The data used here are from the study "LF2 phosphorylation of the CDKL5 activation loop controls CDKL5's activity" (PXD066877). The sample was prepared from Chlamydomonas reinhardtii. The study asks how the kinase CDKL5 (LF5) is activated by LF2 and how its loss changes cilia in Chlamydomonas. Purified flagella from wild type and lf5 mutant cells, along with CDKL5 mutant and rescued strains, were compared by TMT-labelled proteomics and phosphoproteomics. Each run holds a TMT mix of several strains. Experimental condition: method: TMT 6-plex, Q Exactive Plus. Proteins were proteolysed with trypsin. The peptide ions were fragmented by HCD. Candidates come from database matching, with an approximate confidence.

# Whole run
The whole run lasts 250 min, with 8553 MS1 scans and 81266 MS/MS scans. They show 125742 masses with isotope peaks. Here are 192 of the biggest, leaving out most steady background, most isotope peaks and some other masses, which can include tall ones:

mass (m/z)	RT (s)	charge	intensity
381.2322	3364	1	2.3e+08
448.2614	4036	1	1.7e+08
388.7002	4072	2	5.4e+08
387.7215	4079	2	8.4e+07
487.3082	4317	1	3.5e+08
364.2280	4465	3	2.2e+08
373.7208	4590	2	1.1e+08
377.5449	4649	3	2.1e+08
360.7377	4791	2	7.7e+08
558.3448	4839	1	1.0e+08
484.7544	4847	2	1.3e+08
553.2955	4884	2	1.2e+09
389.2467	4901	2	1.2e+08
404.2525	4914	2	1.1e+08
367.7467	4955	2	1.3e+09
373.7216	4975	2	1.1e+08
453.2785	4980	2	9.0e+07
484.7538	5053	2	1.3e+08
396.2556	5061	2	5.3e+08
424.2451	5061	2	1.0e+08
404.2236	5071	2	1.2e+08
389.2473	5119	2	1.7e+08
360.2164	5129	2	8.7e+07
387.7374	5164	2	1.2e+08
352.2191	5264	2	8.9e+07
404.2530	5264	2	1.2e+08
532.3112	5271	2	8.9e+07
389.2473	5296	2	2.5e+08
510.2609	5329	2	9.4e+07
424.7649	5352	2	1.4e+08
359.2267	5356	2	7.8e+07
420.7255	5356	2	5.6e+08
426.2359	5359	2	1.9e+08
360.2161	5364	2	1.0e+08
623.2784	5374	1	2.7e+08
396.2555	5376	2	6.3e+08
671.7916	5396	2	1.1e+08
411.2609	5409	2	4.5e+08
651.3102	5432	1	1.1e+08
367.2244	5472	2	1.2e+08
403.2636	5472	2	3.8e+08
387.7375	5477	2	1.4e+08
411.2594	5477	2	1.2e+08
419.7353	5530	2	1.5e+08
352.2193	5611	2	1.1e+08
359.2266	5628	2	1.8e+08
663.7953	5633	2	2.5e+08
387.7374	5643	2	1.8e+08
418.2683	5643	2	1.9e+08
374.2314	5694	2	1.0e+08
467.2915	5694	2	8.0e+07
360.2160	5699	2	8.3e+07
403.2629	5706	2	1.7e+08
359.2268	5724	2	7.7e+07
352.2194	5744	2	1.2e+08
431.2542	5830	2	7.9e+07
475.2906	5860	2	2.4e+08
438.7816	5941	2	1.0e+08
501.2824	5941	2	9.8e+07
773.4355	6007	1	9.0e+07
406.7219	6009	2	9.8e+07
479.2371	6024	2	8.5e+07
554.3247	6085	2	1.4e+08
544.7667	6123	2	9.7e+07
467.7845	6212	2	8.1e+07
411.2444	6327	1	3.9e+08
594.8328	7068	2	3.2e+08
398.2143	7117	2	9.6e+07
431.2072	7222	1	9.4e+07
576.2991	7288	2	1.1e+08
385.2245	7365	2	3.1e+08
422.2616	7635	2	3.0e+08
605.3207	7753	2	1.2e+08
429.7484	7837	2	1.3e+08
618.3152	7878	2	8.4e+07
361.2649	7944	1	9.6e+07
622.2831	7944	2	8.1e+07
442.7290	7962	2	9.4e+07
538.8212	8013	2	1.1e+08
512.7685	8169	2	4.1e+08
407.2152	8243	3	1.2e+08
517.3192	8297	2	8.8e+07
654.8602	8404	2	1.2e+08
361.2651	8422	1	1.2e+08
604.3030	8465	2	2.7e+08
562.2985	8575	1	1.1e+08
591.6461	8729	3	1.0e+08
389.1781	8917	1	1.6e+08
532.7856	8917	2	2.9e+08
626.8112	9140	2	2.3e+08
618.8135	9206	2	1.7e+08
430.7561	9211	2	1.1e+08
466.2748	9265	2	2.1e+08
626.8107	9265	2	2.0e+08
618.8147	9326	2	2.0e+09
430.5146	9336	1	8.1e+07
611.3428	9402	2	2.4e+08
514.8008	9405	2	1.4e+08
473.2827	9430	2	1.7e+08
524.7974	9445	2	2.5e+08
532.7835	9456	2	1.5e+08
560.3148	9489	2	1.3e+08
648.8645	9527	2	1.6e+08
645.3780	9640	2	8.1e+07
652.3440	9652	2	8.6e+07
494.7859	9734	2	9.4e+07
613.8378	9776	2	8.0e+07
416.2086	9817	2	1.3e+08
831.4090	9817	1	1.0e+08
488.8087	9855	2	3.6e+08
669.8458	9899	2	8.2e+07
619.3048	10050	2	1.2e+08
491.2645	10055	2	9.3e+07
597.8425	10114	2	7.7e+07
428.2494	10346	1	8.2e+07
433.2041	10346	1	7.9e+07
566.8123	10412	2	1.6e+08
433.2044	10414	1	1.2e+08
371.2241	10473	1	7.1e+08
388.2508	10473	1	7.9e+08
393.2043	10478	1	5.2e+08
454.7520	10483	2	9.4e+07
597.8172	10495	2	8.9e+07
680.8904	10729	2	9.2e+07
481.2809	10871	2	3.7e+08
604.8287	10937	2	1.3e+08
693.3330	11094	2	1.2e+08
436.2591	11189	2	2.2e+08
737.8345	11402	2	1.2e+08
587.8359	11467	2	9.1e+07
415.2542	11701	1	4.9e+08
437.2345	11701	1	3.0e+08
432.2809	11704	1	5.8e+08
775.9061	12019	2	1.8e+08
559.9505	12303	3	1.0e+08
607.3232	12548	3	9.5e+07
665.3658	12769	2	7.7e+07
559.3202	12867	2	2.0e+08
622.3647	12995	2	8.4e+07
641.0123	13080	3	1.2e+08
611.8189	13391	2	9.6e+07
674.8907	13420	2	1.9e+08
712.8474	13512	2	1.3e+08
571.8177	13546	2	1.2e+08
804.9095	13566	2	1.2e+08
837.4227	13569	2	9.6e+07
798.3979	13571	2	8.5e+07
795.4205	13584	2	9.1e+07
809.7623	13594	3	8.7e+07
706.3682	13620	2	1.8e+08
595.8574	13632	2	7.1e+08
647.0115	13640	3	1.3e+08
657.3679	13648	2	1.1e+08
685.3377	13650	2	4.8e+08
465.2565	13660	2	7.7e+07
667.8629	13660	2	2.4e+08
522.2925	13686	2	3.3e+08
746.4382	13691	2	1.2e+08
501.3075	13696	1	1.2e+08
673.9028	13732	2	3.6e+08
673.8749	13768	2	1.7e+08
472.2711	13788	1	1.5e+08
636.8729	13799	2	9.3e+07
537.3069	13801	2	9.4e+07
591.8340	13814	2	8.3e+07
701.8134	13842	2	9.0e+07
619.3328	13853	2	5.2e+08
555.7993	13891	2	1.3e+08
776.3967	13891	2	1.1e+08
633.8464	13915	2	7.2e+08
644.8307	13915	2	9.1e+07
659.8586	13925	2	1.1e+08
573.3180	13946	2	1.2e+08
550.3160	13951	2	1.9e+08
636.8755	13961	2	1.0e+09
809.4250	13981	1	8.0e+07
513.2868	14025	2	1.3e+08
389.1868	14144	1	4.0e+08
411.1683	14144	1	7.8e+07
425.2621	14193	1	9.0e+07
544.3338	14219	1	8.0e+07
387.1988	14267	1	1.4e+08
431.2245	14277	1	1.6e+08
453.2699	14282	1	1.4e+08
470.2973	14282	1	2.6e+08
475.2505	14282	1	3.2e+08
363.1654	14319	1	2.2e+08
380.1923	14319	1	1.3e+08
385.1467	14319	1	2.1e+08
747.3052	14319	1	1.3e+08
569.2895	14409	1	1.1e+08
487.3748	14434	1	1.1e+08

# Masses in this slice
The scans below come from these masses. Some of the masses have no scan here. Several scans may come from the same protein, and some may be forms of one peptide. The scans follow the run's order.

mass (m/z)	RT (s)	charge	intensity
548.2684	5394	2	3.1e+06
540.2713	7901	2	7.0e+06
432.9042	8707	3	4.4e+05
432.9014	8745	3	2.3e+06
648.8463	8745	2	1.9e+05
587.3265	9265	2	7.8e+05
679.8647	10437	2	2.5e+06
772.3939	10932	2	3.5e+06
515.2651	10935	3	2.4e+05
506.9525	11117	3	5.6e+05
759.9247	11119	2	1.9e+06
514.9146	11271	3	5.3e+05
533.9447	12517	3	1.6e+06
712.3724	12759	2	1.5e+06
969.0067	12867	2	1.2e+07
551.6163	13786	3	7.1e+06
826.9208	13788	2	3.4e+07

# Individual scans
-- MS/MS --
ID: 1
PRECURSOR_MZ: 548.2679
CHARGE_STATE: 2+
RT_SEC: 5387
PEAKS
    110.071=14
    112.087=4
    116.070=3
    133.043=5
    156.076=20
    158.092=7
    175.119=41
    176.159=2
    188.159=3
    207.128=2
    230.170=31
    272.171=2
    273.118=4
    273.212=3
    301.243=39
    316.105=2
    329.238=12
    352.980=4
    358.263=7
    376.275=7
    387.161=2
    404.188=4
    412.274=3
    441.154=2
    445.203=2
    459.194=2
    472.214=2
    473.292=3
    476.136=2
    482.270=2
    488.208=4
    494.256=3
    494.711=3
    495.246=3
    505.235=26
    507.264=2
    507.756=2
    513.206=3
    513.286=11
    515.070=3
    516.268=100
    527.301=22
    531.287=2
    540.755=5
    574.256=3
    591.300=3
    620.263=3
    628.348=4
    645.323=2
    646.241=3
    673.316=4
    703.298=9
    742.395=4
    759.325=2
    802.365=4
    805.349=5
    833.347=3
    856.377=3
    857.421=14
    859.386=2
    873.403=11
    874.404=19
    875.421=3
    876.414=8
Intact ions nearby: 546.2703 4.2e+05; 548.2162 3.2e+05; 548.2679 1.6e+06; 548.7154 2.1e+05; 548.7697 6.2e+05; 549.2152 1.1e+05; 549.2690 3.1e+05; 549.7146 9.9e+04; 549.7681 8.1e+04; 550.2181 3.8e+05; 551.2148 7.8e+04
Assignment: (tmt)-VM(ox)DTNDR
ID confidence: almost certain
Marked peaks:
immonium R-NH3 112.087
y1-NH3 158.092
y1 175.119
whole tag 230.170
y2-NH3 273.118
a1 301.243
b1 329.238
y3-NH3 387.161
y3 404.188
b2-CH4SO 412.274
y4-NH3 488.208
y4 505.235
precursor-CH4SO++ 516.268
b3-CH4SO 527.301
b3 591.300
y5 620.263
b4-CH4SO 628.348
y6-CH4SO 703.298
b5-CH4SO 742.395
b6-CH4SO 857.421

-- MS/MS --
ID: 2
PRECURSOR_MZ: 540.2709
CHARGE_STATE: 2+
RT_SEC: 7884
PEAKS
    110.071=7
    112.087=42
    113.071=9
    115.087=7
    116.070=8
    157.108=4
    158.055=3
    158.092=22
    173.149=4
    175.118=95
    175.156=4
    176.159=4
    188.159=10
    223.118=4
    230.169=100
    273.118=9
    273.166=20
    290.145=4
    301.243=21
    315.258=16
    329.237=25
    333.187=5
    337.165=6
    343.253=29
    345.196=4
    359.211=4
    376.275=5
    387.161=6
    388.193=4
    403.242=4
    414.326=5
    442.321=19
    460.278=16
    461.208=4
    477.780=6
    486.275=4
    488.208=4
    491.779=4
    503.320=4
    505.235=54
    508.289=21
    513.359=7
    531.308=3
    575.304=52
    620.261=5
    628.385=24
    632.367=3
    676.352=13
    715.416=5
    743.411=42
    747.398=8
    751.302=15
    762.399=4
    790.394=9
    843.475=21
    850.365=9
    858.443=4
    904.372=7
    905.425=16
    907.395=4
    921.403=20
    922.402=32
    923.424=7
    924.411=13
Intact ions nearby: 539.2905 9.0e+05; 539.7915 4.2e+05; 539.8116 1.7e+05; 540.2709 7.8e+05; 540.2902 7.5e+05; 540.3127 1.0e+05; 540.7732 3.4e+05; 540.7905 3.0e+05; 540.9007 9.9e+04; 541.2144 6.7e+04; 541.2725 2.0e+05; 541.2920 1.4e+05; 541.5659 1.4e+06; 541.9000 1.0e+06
Compared with scan 1, this peptide measures about 15.99 Da lighter. Recurring here: scan 1's b1, y1, y4 and y5. Shifted by that mass: that scan's b3 to 575.304.
Assignment: (tmt)-VMDTNDR
ID confidence: almost certain
Marked peaks:
immonium R-NH3 112.087
y1-H2O 157.108
y1-NH3 158.092
y1 175.118
whole tag 230.169
y2-NH3 273.118
y2 290.145
a1 301.243
b1 329.237
y3-NH3 387.161
b2 460.278
y4-NH3 488.208
y4 505.235
b3 575.304
y5 620.261
b4 676.352
y6 751.302
a5 762.399
b5 790.394
b6 905.425

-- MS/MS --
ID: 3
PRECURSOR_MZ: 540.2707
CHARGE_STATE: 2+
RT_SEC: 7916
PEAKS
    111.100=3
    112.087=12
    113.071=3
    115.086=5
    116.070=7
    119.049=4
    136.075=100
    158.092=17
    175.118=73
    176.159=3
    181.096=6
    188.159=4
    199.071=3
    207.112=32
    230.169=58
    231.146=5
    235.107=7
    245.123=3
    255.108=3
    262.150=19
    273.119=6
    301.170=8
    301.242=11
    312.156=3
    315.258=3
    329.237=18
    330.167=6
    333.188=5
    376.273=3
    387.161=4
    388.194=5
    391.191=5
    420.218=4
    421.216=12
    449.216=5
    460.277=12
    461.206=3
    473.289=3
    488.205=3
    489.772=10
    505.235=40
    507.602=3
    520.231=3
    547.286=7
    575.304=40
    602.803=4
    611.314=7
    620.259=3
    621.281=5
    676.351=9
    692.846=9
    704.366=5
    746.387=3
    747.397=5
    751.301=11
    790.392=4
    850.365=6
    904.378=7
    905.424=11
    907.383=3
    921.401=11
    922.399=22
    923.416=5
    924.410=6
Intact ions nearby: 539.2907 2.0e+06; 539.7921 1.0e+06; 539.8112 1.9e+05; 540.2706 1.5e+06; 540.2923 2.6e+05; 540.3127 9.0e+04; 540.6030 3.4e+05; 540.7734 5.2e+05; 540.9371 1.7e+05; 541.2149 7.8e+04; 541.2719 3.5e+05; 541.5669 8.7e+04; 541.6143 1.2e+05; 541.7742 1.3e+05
Same precursor as scan 2. The peaks in common include that scan's b3, b4, b5, b6, y1, y4, y5 and y6.
Assignment: (tmt)-VMDTNDR
ID confidence: almost certain
Marked peaks:
immonium R-NH3 112.087
y1-NH3 158.092
y1 175.118
whole tag 230.169
y2-NH3 273.119
a1 301.242
b1 329.237
y3-NH3 387.161
b2 460.277
y4-NH3 488.205
y4 505.235
b3 575.304
y5 620.259
b4 676.351
y6 751.301
b5 790.392
b6 905.424

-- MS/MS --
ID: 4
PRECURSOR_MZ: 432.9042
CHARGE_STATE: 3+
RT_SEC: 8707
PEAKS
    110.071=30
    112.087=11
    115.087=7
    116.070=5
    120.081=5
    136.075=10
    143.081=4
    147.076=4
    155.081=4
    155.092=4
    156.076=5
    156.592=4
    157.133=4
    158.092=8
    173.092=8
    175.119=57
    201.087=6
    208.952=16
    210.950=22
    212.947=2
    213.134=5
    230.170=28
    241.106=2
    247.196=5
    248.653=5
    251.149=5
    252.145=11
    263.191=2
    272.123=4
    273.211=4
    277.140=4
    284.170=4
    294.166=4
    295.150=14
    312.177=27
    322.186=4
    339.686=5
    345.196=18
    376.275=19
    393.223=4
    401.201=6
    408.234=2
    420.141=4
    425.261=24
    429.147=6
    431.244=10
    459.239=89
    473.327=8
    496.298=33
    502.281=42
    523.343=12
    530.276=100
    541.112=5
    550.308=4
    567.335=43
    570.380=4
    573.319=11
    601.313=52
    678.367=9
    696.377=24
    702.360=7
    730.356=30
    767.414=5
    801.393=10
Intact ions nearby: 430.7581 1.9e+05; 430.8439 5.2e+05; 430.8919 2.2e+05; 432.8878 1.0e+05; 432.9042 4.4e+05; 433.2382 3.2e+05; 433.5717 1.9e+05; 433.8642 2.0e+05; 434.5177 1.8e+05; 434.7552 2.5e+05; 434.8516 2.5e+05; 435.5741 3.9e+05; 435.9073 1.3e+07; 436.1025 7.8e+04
Assignment: (tmt)-DNAAEAALHR
ID confidence: highly likely
Marked peaks:
immonium H 110.071
immonium R-NH3 112.087
AA-CO internal 115.087
AA internal 143.081
y2++ 156.592
y1-NH3 158.092
AE-CO internal 173.092
y1 175.119
AE internal 201.087
y3++ 213.134
whole tag 230.170
y4++ 248.653
LH internal 251.149
AAE internal 272.123
y5++ 284.170
y2-H2O 294.166
y2-NH3 295.150
y2 312.177
ALH internal 322.186
y6-H2O++ 339.686
b1 345.196
AALH internal 393.223
y3-NH3 408.234
y3 425.261
a2 431.244
b2 459.239
y4 496.298
a3 502.281
b3 530.276
y5-NH3 550.308
y5 567.335
a4 573.319
b4 601.313
y6-H2O 678.367
y6 696.377
a5 702.360
b5 730.356
y7 767.414
b6 801.393

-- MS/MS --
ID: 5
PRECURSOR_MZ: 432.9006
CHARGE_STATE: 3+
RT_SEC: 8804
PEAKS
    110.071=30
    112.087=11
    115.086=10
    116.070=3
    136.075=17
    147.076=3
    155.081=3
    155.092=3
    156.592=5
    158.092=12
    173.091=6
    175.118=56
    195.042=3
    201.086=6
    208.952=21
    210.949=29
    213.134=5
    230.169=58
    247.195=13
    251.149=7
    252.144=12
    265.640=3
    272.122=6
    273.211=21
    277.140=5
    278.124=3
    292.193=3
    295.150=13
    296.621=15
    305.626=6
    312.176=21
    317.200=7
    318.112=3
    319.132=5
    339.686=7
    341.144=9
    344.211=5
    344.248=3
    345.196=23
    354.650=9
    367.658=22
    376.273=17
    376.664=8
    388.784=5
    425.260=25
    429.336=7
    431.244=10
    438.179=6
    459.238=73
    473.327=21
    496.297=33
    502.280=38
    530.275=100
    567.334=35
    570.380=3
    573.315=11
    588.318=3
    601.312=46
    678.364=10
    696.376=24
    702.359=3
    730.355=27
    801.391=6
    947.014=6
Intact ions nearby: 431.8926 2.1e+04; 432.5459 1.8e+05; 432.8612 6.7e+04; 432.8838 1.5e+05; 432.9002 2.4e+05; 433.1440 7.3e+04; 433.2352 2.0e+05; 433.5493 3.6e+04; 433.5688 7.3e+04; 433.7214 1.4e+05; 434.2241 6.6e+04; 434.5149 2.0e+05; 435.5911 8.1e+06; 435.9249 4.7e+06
The same precursor as scan 4, but 2 min later. Shared peaks include that scan's y1, y2, y2++, y3, y3++, y4, y5 and y6.
Assignment: (tmt)-DNAAEAALHR
ID confidence: almost certain
Marked peaks:
immonium H 110.071
immonium R-NH3 112.087
y2++ 156.592
y1-NH3 158.092
AE-CO internal 173.091
y1 175.118
AE internal 201.086
y3++ 213.134
whole tag 230.169
LH internal 251.149
AAE internal 272.122
y2-NH3 295.150
y2 312.176
a1 317.200
y6-H2O++ 339.686
b1 345.196
y3 425.260
a2 431.244
b2 459.238
y4 496.297
a3 502.280
b3 530.275
y5 567.334
a4 573.315
b4 601.312
y6-H2O 678.364
y6 696.376
a5 702.359
b5 730.355
b6 801.391

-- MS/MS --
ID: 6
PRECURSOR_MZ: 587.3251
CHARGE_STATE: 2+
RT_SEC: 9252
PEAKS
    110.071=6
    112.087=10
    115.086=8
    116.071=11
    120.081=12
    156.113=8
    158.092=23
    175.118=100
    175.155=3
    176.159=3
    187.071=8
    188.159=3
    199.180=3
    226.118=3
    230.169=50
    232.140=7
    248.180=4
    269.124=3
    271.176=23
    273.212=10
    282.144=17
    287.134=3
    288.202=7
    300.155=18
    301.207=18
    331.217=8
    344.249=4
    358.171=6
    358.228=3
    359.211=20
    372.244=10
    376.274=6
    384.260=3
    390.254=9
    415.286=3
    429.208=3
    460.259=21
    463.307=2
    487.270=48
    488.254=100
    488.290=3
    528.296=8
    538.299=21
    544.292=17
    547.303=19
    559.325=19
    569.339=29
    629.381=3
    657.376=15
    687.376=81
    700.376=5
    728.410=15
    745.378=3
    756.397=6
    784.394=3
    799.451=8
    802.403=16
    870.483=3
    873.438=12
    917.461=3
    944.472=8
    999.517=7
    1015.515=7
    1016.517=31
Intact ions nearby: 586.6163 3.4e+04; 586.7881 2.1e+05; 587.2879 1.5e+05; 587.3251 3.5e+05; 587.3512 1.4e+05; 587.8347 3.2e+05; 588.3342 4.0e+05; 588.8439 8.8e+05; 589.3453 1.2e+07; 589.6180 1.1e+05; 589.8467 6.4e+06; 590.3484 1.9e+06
Assignment: (tmt)-AADGLAAAER
ID confidence: almost certain
Marked peaks:
immonium R-NH3 112.087
y1-NH3 158.092
y1 175.118
AD internal 187.071
whole tag 230.169
a1 273.212
y2-NH3 287.134
b1 301.207
a2 344.249
y3-NH3 358.171
b2 372.244
y4-NH3 429.208
b3 487.270
b4 544.292
a5 629.381
b5 657.376
y7 687.376
b6 728.410
y8-H2O 784.394
b7 799.451
y8 802.403
b8 870.483
y9 873.438

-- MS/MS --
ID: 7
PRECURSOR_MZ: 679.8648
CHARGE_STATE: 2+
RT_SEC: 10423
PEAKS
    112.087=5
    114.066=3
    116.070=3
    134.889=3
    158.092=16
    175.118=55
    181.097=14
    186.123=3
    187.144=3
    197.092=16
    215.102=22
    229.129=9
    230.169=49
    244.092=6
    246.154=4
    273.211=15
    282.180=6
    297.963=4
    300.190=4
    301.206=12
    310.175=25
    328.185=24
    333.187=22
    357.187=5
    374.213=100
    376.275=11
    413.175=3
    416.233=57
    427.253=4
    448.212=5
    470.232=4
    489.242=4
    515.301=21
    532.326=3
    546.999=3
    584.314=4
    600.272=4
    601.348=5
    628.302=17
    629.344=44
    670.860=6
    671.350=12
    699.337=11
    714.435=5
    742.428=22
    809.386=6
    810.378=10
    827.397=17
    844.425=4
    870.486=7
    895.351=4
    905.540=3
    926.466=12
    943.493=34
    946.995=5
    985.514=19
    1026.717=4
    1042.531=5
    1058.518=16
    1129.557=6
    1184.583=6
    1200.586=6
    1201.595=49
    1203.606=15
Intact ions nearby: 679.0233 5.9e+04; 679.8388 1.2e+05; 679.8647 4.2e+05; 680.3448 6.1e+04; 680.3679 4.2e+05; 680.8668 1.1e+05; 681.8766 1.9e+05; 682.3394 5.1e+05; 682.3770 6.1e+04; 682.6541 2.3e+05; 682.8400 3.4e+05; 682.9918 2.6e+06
Assignment: (tmt)-ADVNLQDGAAR
ID confidence: almost certain
Marked peaks:
immonium R-NH3 112.087
y1-NH3 158.092
y1 175.118
DV internal 215.102
y2-NH3 229.129
whole tag 230.169
QD internal 244.092
y2 246.154
a1 273.211
b1 301.206
y4-NH3 357.187
y4 374.213
b2 416.233
y5 489.242
b3 515.301
y6-NH3 600.272
a4 601.348
b4 629.344
precursor-H2O++ 670.860
precursor-NH3++ 671.350
a5 714.435
b5 742.428
y8-NH3 827.397
y8 844.425
b6 870.486
y9-NH3 926.466
y9 943.493
b7 985.514
b8 1042.531
y10 1058.518

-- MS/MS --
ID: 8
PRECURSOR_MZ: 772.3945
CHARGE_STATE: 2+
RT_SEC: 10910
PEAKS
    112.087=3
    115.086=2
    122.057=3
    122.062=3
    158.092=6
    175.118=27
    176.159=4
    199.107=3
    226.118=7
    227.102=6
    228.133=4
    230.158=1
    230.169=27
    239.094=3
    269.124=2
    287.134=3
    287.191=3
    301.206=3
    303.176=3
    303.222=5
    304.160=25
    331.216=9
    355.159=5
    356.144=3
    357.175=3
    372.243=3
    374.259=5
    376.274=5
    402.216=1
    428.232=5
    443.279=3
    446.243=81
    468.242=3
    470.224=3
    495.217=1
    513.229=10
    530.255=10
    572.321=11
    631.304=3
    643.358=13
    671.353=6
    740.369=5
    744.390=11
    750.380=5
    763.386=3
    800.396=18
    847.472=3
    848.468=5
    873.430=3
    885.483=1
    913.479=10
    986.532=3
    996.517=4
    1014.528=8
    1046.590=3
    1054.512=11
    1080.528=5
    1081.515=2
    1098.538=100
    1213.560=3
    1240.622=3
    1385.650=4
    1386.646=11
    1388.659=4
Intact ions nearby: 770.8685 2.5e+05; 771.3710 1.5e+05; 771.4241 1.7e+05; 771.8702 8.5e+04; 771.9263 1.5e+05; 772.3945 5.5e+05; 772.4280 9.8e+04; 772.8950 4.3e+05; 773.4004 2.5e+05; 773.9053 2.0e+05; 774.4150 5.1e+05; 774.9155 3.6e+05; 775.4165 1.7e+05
Assignment: (tmt)-TDPQELTPEER
ID confidence: almost certain
Marked peaks:
immonium R-NH3 112.087
y1-NH3 158.092
y1 175.118
TP internal 199.107
PQ internal 226.118
PE internal 227.102
whole tag 230.169
y2-NH3 287.134
a1 303.222
y2 304.160
b1 331.216
PQE internal 355.159
PEE internal 356.144
b2-H2O 428.232
b2 446.243
PQEL internal 468.242
y4-NH3 513.229
y4 530.255
y5 631.304
a4 643.358
b4 671.353
y6 744.390
precursor-H2O++ 763.386
b5 800.396
y7 873.430
a6 885.483
b6 913.479
a7 986.532
b7-H2O 996.517
b7 1014.528
y9-H2O 1080.528
y9-NH3 1081.515
y9 1098.538
y10 1213.560
b9 1240.622

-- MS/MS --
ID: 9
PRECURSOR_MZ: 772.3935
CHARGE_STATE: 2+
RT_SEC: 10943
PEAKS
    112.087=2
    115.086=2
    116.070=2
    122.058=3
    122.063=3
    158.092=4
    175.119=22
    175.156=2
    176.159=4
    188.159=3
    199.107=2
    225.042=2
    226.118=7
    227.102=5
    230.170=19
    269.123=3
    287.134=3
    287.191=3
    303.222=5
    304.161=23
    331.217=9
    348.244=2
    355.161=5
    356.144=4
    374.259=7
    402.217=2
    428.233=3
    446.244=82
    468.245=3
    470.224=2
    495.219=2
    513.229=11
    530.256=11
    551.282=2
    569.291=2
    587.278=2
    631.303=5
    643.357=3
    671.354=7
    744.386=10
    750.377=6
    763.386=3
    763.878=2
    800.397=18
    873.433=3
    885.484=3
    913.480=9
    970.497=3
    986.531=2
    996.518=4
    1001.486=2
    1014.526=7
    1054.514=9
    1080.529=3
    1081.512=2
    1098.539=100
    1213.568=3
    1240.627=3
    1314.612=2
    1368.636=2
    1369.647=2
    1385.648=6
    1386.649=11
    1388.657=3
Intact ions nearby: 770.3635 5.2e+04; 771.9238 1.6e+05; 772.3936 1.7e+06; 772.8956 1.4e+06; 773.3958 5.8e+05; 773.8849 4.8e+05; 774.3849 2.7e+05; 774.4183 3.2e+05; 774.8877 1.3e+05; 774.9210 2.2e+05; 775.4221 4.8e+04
The same precursor as scan 8. Recurring here: that scan's y1, y2, y4, y5, y6, y7, y9 and y10.
Assignment: (tmt)-TDPQELTPEER
ID confidence: almost certain
Marked peaks:
immonium R-NH3 112.087
y1-NH3 158.092
y1 175.119
TP internal 199.107
PQ internal 226.118
PE internal 227.102
whole tag 230.170
y2-NH3 287.134
a1 303.222
y2 304.161
b1 331.217
PQE internal 355.161
PEE internal 356.144
b2-H2O 428.233
b2 446.244
PQEL internal 468.245
y4-NH3 513.229
y4 530.256
PQELT internal 569.291
y5 631.303
a4 643.357
b4 671.354
y6 744.386
precursor-H2O++ 763.386
precursor-NH3++ 763.878
b5 800.397
y7 873.433
a6 885.484
b6 913.480
a7 986.531
b7-H2O 996.518
y8 1001.486
b7 1014.526
y9-H2O 1080.529
y9-NH3 1081.512
y9 1098.539
y10 1213.568
b9 1240.627

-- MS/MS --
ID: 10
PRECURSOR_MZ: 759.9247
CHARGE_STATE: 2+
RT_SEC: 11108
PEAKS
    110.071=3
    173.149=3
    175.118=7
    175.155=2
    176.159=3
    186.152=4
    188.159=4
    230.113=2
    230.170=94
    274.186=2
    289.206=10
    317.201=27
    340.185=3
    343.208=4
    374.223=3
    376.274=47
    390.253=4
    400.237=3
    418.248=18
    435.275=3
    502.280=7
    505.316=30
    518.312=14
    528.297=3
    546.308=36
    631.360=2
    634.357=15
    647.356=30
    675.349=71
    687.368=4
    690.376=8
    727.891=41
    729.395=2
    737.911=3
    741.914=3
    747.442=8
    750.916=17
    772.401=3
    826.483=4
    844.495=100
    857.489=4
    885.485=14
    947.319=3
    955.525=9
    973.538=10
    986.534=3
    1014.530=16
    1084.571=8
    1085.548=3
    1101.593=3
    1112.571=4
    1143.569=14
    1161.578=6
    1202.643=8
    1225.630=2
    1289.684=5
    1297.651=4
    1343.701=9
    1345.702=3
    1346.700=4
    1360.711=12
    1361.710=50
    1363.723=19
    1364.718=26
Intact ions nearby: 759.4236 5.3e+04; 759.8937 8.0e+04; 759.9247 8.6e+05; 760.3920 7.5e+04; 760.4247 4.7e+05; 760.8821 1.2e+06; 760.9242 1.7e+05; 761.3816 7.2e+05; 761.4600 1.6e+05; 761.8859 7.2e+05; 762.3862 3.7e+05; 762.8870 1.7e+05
Assignment: (tmt)-STQEPLEEK(tmt)
ID confidence: almost certain
Marked peaks:
TQ internal 230.113
whole tag 230.170
a1 289.206
b1 317.201
EPL internal 340.185
y4++ 374.223
y1 376.274
a2 390.253
b2-H2O 400.237
b2 418.248
y2 505.316
a3 518.312
b3-H2O 528.297
b3 546.308
y3 634.357
a4 647.356
b4 675.349
y4 747.442
precursor-H2O++ 750.916
b5 772.401
y5-H2O 826.483
y5 844.495
a6 857.489
b6 885.485
y6-H2O 955.525
y6 973.538
a7 986.534
b7 1014.530
y7-NH3 1084.571
y7 1101.593
b8 1143.569
y8 1202.643

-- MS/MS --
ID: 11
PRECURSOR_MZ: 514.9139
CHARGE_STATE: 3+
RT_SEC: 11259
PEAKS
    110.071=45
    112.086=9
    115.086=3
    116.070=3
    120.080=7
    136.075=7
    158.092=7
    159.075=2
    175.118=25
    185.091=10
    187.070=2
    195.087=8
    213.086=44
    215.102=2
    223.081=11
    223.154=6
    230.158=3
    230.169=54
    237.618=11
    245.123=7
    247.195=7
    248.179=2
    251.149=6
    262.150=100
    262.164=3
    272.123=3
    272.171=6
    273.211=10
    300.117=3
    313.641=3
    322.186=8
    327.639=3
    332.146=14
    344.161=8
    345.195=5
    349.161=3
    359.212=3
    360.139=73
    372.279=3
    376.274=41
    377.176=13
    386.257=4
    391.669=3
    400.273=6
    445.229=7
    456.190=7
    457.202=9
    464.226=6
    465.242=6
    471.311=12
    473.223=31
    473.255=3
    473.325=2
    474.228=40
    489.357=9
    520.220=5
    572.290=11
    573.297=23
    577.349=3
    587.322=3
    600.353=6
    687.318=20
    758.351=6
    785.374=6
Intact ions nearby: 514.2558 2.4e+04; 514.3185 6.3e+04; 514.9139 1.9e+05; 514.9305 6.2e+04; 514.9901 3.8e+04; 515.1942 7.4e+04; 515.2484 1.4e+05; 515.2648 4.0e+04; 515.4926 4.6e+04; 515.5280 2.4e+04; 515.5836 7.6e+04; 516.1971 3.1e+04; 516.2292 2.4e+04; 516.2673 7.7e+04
Assignment: not identified

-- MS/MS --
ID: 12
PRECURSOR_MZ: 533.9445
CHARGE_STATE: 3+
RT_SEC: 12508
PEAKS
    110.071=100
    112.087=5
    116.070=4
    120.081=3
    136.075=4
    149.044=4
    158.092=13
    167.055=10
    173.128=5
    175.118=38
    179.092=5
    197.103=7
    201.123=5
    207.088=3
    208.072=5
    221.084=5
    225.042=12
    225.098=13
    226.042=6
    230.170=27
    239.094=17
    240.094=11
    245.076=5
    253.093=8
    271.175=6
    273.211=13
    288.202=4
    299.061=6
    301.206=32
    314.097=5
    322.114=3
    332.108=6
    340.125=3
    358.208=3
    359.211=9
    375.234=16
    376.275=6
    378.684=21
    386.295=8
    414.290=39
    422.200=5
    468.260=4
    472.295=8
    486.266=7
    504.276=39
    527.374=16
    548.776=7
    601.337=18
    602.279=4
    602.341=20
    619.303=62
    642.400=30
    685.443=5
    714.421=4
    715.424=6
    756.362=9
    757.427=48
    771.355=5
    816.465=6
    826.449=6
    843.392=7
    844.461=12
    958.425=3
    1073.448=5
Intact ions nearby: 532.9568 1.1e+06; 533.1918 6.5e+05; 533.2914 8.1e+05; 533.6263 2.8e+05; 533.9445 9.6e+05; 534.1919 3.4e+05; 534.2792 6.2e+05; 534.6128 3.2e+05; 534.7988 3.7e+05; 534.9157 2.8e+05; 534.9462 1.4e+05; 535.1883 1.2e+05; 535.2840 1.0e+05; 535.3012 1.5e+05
Assignment: (tmt)-ALLDDSHDESLR
ID confidence: almost certain
Marked peaks:
immonium H 110.071
immonium R-NH3 112.087
y1-NH3 158.092
SL-CO internal 173.128
y1 175.118
SH-CO internal 197.103
SL internal 201.123
SH-H2O internal 207.088
SH internal 225.098
whole tag 230.170
DE internal 245.076
HD internal 253.093
y2-NH3 271.175
a1 273.211
y2 288.202
b1 301.206
DES-H2O internal 314.097
DSH-H2O internal 322.114
DES internal 332.108
DSH internal 340.125
y3-NH3 358.208
y3 375.234
y6++ 378.684
a2 386.295
b2 414.290
y7++ 422.200
y4-H2O 486.266
y4 504.276
b3 527.374
b8++ 548.776
y5-NH3 602.279
y5 619.303
b4 642.400
y6 756.362
b5 757.427
a6 816.465
b6-H2O 826.449
y7 843.392
b6 844.461
y8 958.425
y9 1073.448

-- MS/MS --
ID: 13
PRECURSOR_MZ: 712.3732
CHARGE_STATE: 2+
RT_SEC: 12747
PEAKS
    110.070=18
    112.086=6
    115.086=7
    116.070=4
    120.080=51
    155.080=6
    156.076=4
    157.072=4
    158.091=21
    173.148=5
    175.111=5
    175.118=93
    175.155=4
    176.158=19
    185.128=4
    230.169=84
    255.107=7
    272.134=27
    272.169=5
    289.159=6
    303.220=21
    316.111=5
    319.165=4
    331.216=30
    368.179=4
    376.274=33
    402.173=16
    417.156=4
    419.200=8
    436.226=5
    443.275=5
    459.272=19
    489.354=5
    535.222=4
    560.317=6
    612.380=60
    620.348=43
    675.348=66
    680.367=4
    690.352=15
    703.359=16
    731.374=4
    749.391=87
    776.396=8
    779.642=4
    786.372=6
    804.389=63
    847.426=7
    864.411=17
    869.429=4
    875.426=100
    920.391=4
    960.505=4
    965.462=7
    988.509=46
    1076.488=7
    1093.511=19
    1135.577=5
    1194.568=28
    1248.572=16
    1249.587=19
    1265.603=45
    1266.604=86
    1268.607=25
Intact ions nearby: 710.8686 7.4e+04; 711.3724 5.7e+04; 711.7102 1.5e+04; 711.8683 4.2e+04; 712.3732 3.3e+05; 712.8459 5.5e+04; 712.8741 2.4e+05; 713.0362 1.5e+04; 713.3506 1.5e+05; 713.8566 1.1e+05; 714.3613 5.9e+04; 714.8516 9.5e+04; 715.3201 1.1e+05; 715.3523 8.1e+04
Assignment: (tmt)-TQTDEALFNR
ID confidence: almost certain
Marked peaks:
immonium R-NH3 112.086
immonium F 120.080
y1-NH3 158.091
y1 175.118
AL internal 185.128
whole tag 230.169
y2-NH3 272.134
y2 289.159
a1 303.220
DEA internal 316.111
b1 331.216
TDEA internal 417.156
y3-NH3 419.200
y3 436.226
b2 459.272
b3 560.317
y5 620.348
b4 675.348
precursor-H2O++ 703.359
y6-H2O 731.374
y6 749.391
a5 776.396
b5-H2O 786.372
b5 804.389
a6 847.426
y7 864.411
b6 875.426
y8 965.462
b7 988.509
y9-NH3 1076.488
y9 1093.511
b8 1135.577

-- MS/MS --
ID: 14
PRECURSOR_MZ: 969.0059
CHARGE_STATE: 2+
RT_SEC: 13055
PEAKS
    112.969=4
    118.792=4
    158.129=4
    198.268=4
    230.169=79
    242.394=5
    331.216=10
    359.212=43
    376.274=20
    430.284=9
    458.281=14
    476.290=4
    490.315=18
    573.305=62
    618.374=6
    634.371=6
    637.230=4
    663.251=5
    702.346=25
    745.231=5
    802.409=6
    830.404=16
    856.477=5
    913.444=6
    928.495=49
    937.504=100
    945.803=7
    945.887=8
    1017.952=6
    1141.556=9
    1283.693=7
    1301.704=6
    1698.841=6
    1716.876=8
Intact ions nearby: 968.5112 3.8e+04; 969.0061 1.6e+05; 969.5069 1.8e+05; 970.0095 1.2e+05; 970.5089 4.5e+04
Assignment: no peptide assigned

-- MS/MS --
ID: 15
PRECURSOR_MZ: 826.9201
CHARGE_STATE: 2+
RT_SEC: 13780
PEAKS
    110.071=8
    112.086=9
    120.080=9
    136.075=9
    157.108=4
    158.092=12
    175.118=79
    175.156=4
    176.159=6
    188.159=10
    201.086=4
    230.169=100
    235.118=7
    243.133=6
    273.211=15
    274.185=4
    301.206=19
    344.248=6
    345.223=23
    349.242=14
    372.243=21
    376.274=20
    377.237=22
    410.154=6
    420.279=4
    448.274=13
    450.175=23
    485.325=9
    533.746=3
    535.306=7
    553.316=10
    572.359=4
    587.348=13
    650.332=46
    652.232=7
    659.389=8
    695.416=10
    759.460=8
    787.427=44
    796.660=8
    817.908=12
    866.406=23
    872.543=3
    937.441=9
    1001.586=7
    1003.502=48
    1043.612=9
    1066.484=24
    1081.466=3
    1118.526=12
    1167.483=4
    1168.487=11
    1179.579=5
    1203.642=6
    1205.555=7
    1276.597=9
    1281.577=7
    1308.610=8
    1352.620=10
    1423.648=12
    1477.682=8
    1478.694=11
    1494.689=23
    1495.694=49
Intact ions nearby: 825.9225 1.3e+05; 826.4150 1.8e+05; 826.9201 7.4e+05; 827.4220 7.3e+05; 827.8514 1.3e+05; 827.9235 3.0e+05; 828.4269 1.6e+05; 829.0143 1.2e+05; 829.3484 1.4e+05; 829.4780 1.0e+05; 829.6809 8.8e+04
Assignment: (tmt)-FASDTDAELEAVR
ID confidence: almost certain
Marked peaks:
immonium R-NH3 112.086
immonium F 120.080
y1-H2O 157.108
y1-NH3 158.092
y1 175.118
AE internal 201.086
whole tag 230.169
EL internal 243.133
y2 274.185
y3 345.223
a1 349.242
b1 377.237
a2 420.279
b2 448.274
b3 535.306
y5 587.348
b4 650.332
y7 787.427
precursor-H2O++ 817.908
b6 866.406
b7 937.441
y9 1003.502
b8 1066.484
y10 1118.526
y11 1205.555
y12 1276.597
b10 1308.610

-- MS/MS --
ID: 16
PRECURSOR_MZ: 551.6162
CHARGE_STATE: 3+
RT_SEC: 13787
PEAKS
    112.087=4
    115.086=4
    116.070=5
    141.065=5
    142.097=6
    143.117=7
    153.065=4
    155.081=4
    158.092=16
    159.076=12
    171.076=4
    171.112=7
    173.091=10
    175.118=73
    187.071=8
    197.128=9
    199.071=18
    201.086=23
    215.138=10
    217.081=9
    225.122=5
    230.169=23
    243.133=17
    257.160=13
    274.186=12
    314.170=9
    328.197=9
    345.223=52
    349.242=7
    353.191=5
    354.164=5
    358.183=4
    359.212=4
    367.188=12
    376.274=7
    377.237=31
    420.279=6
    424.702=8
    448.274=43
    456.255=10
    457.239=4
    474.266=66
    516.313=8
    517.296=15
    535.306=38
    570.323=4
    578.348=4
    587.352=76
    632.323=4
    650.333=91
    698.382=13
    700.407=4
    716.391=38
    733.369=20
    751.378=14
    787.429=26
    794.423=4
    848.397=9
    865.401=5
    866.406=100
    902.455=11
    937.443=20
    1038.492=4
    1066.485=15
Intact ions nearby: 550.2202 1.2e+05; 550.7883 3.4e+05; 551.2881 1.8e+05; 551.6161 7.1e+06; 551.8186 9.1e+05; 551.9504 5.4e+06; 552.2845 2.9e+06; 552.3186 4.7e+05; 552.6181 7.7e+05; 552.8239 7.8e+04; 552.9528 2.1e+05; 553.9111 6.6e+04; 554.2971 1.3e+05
Same neutral mass as scan 15, in a different charge state and at about the same time. Shared peaks include scan 15's b6, b7, b8, y1, y2, y3, y5 and y7.
Assignment: (tmt)-FASDTDAELEAVR
ID confidence: almost certain
Marked peaks:
immonium R-NH3 112.087
AS-H2O internal 141.065
AV-CO internal 143.117
y1-NH3 158.092
AS internal 159.076
AV internal 171.112
AE-CO internal 173.091
y1 175.118
DA internal 187.071
DT-H2O internal 199.071
AE internal 201.086
EL-CO internal 215.138
DT internal 217.081
EL-H2O internal 225.122
whole tag 230.169
EL internal 243.133
y2-NH3 257.160
y2 274.186
AEL internal 314.170
y3-NH3 328.197
y3 345.223
a1 349.242
b1 377.237
a2 420.279
b2 448.274
y4-H2O 456.255
y4-NH3 457.239
y4 474.266
b3-H2O 517.296
b3 535.306
y5-NH3 570.323
y5 587.352
b4-H2O 632.323
b4 650.333
y6-H2O 698.382
y6 716.391
b5-H2O 733.369
b5 751.378
y7 787.429
b6-H2O 848.397
b6 866.406
y8 902.455
b7 937.443
a8 1038.492
b8 1066.485

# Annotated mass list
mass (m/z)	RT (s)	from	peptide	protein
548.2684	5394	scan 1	(tmt)-VM(ox)DTNDR	Formate--tetrahydrofolate ligase (A0A2K3CZE0)
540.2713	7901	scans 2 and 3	(tmt)-VMDTNDR	Formate--tetrahydrofolate ligase (A0A2K3CZE0)
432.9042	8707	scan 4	(tmt)-DNAAEAALHR	Uncharacterized protein (A0A2K3DTD6)
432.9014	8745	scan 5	(tmt)-DNAAEAALHR	Uncharacterized protein (A0A2K3DTD6)
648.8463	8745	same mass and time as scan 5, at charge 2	(tmt)-DNAAEAALHR	Uncharacterized protein (A0A2K3DTD6)
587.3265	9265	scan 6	(tmt)-AADGLAAAER	Uncharacterized protein (A0A2K3DTD6)
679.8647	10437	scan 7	(tmt)-ADVNLQDGAAR	Uncharacterized protein (A0A2K3DTD6)
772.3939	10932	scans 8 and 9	(tmt)-TDPQELTPEER	Formate--tetrahydrofolate ligase (A0A2K3CZE0)
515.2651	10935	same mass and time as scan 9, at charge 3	(tmt)-TDPQELTPEER	Formate--tetrahydrofolate ligase (A0A2K3CZE0)
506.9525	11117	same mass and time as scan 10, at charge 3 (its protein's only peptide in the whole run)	(tmt)-STQEPLEEK(tmt)	ABC transporter domain-containing protein (A0A2K3DIH7) (rests on one peptide)
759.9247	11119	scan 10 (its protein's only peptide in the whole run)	(tmt)-STQEPLEEK(tmt)	ABC transporter domain-containing protein (A0A2K3DIH7) (rests on one peptide)
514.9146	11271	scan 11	unknown	-
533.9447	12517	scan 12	(tmt)-ALLDDSHDESLR	Uncharacterized protein (A0A2K3DTD6)
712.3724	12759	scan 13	(tmt)-TQTDEALFNR	Formate--tetrahydrofolate ligase (A0A2K3CZE0)
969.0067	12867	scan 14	unknown	-
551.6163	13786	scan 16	(tmt)-FASDTDAELEAVR	Formate--tetrahydrofolate ligase (A0A2K3CZE0)
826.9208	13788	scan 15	(tmt)-FASDTDAELEAVR	Formate--tetrahydrofolate ligase (A0A2K3CZE0)

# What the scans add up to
- Scans 1, 2, 3, 8, 9, 13, 15 and 16: 4 peptides of Formate--tetrahydrofolate ligase (CHLRE_13g566000v5, A0A2K3CZE0). These scans cover residues 169-178, 206-216, 234-240 and 460-472 of its 637 residues.
- Scans 4, 5, 6, 7 and 12: 4 peptides of Uncharacterized protein (CHLRE_04g217908v5, A0A2K3DTD6). These scans cover residues 322-332, 385-394, 654-663 and 2651-2662 of its 2782 residues.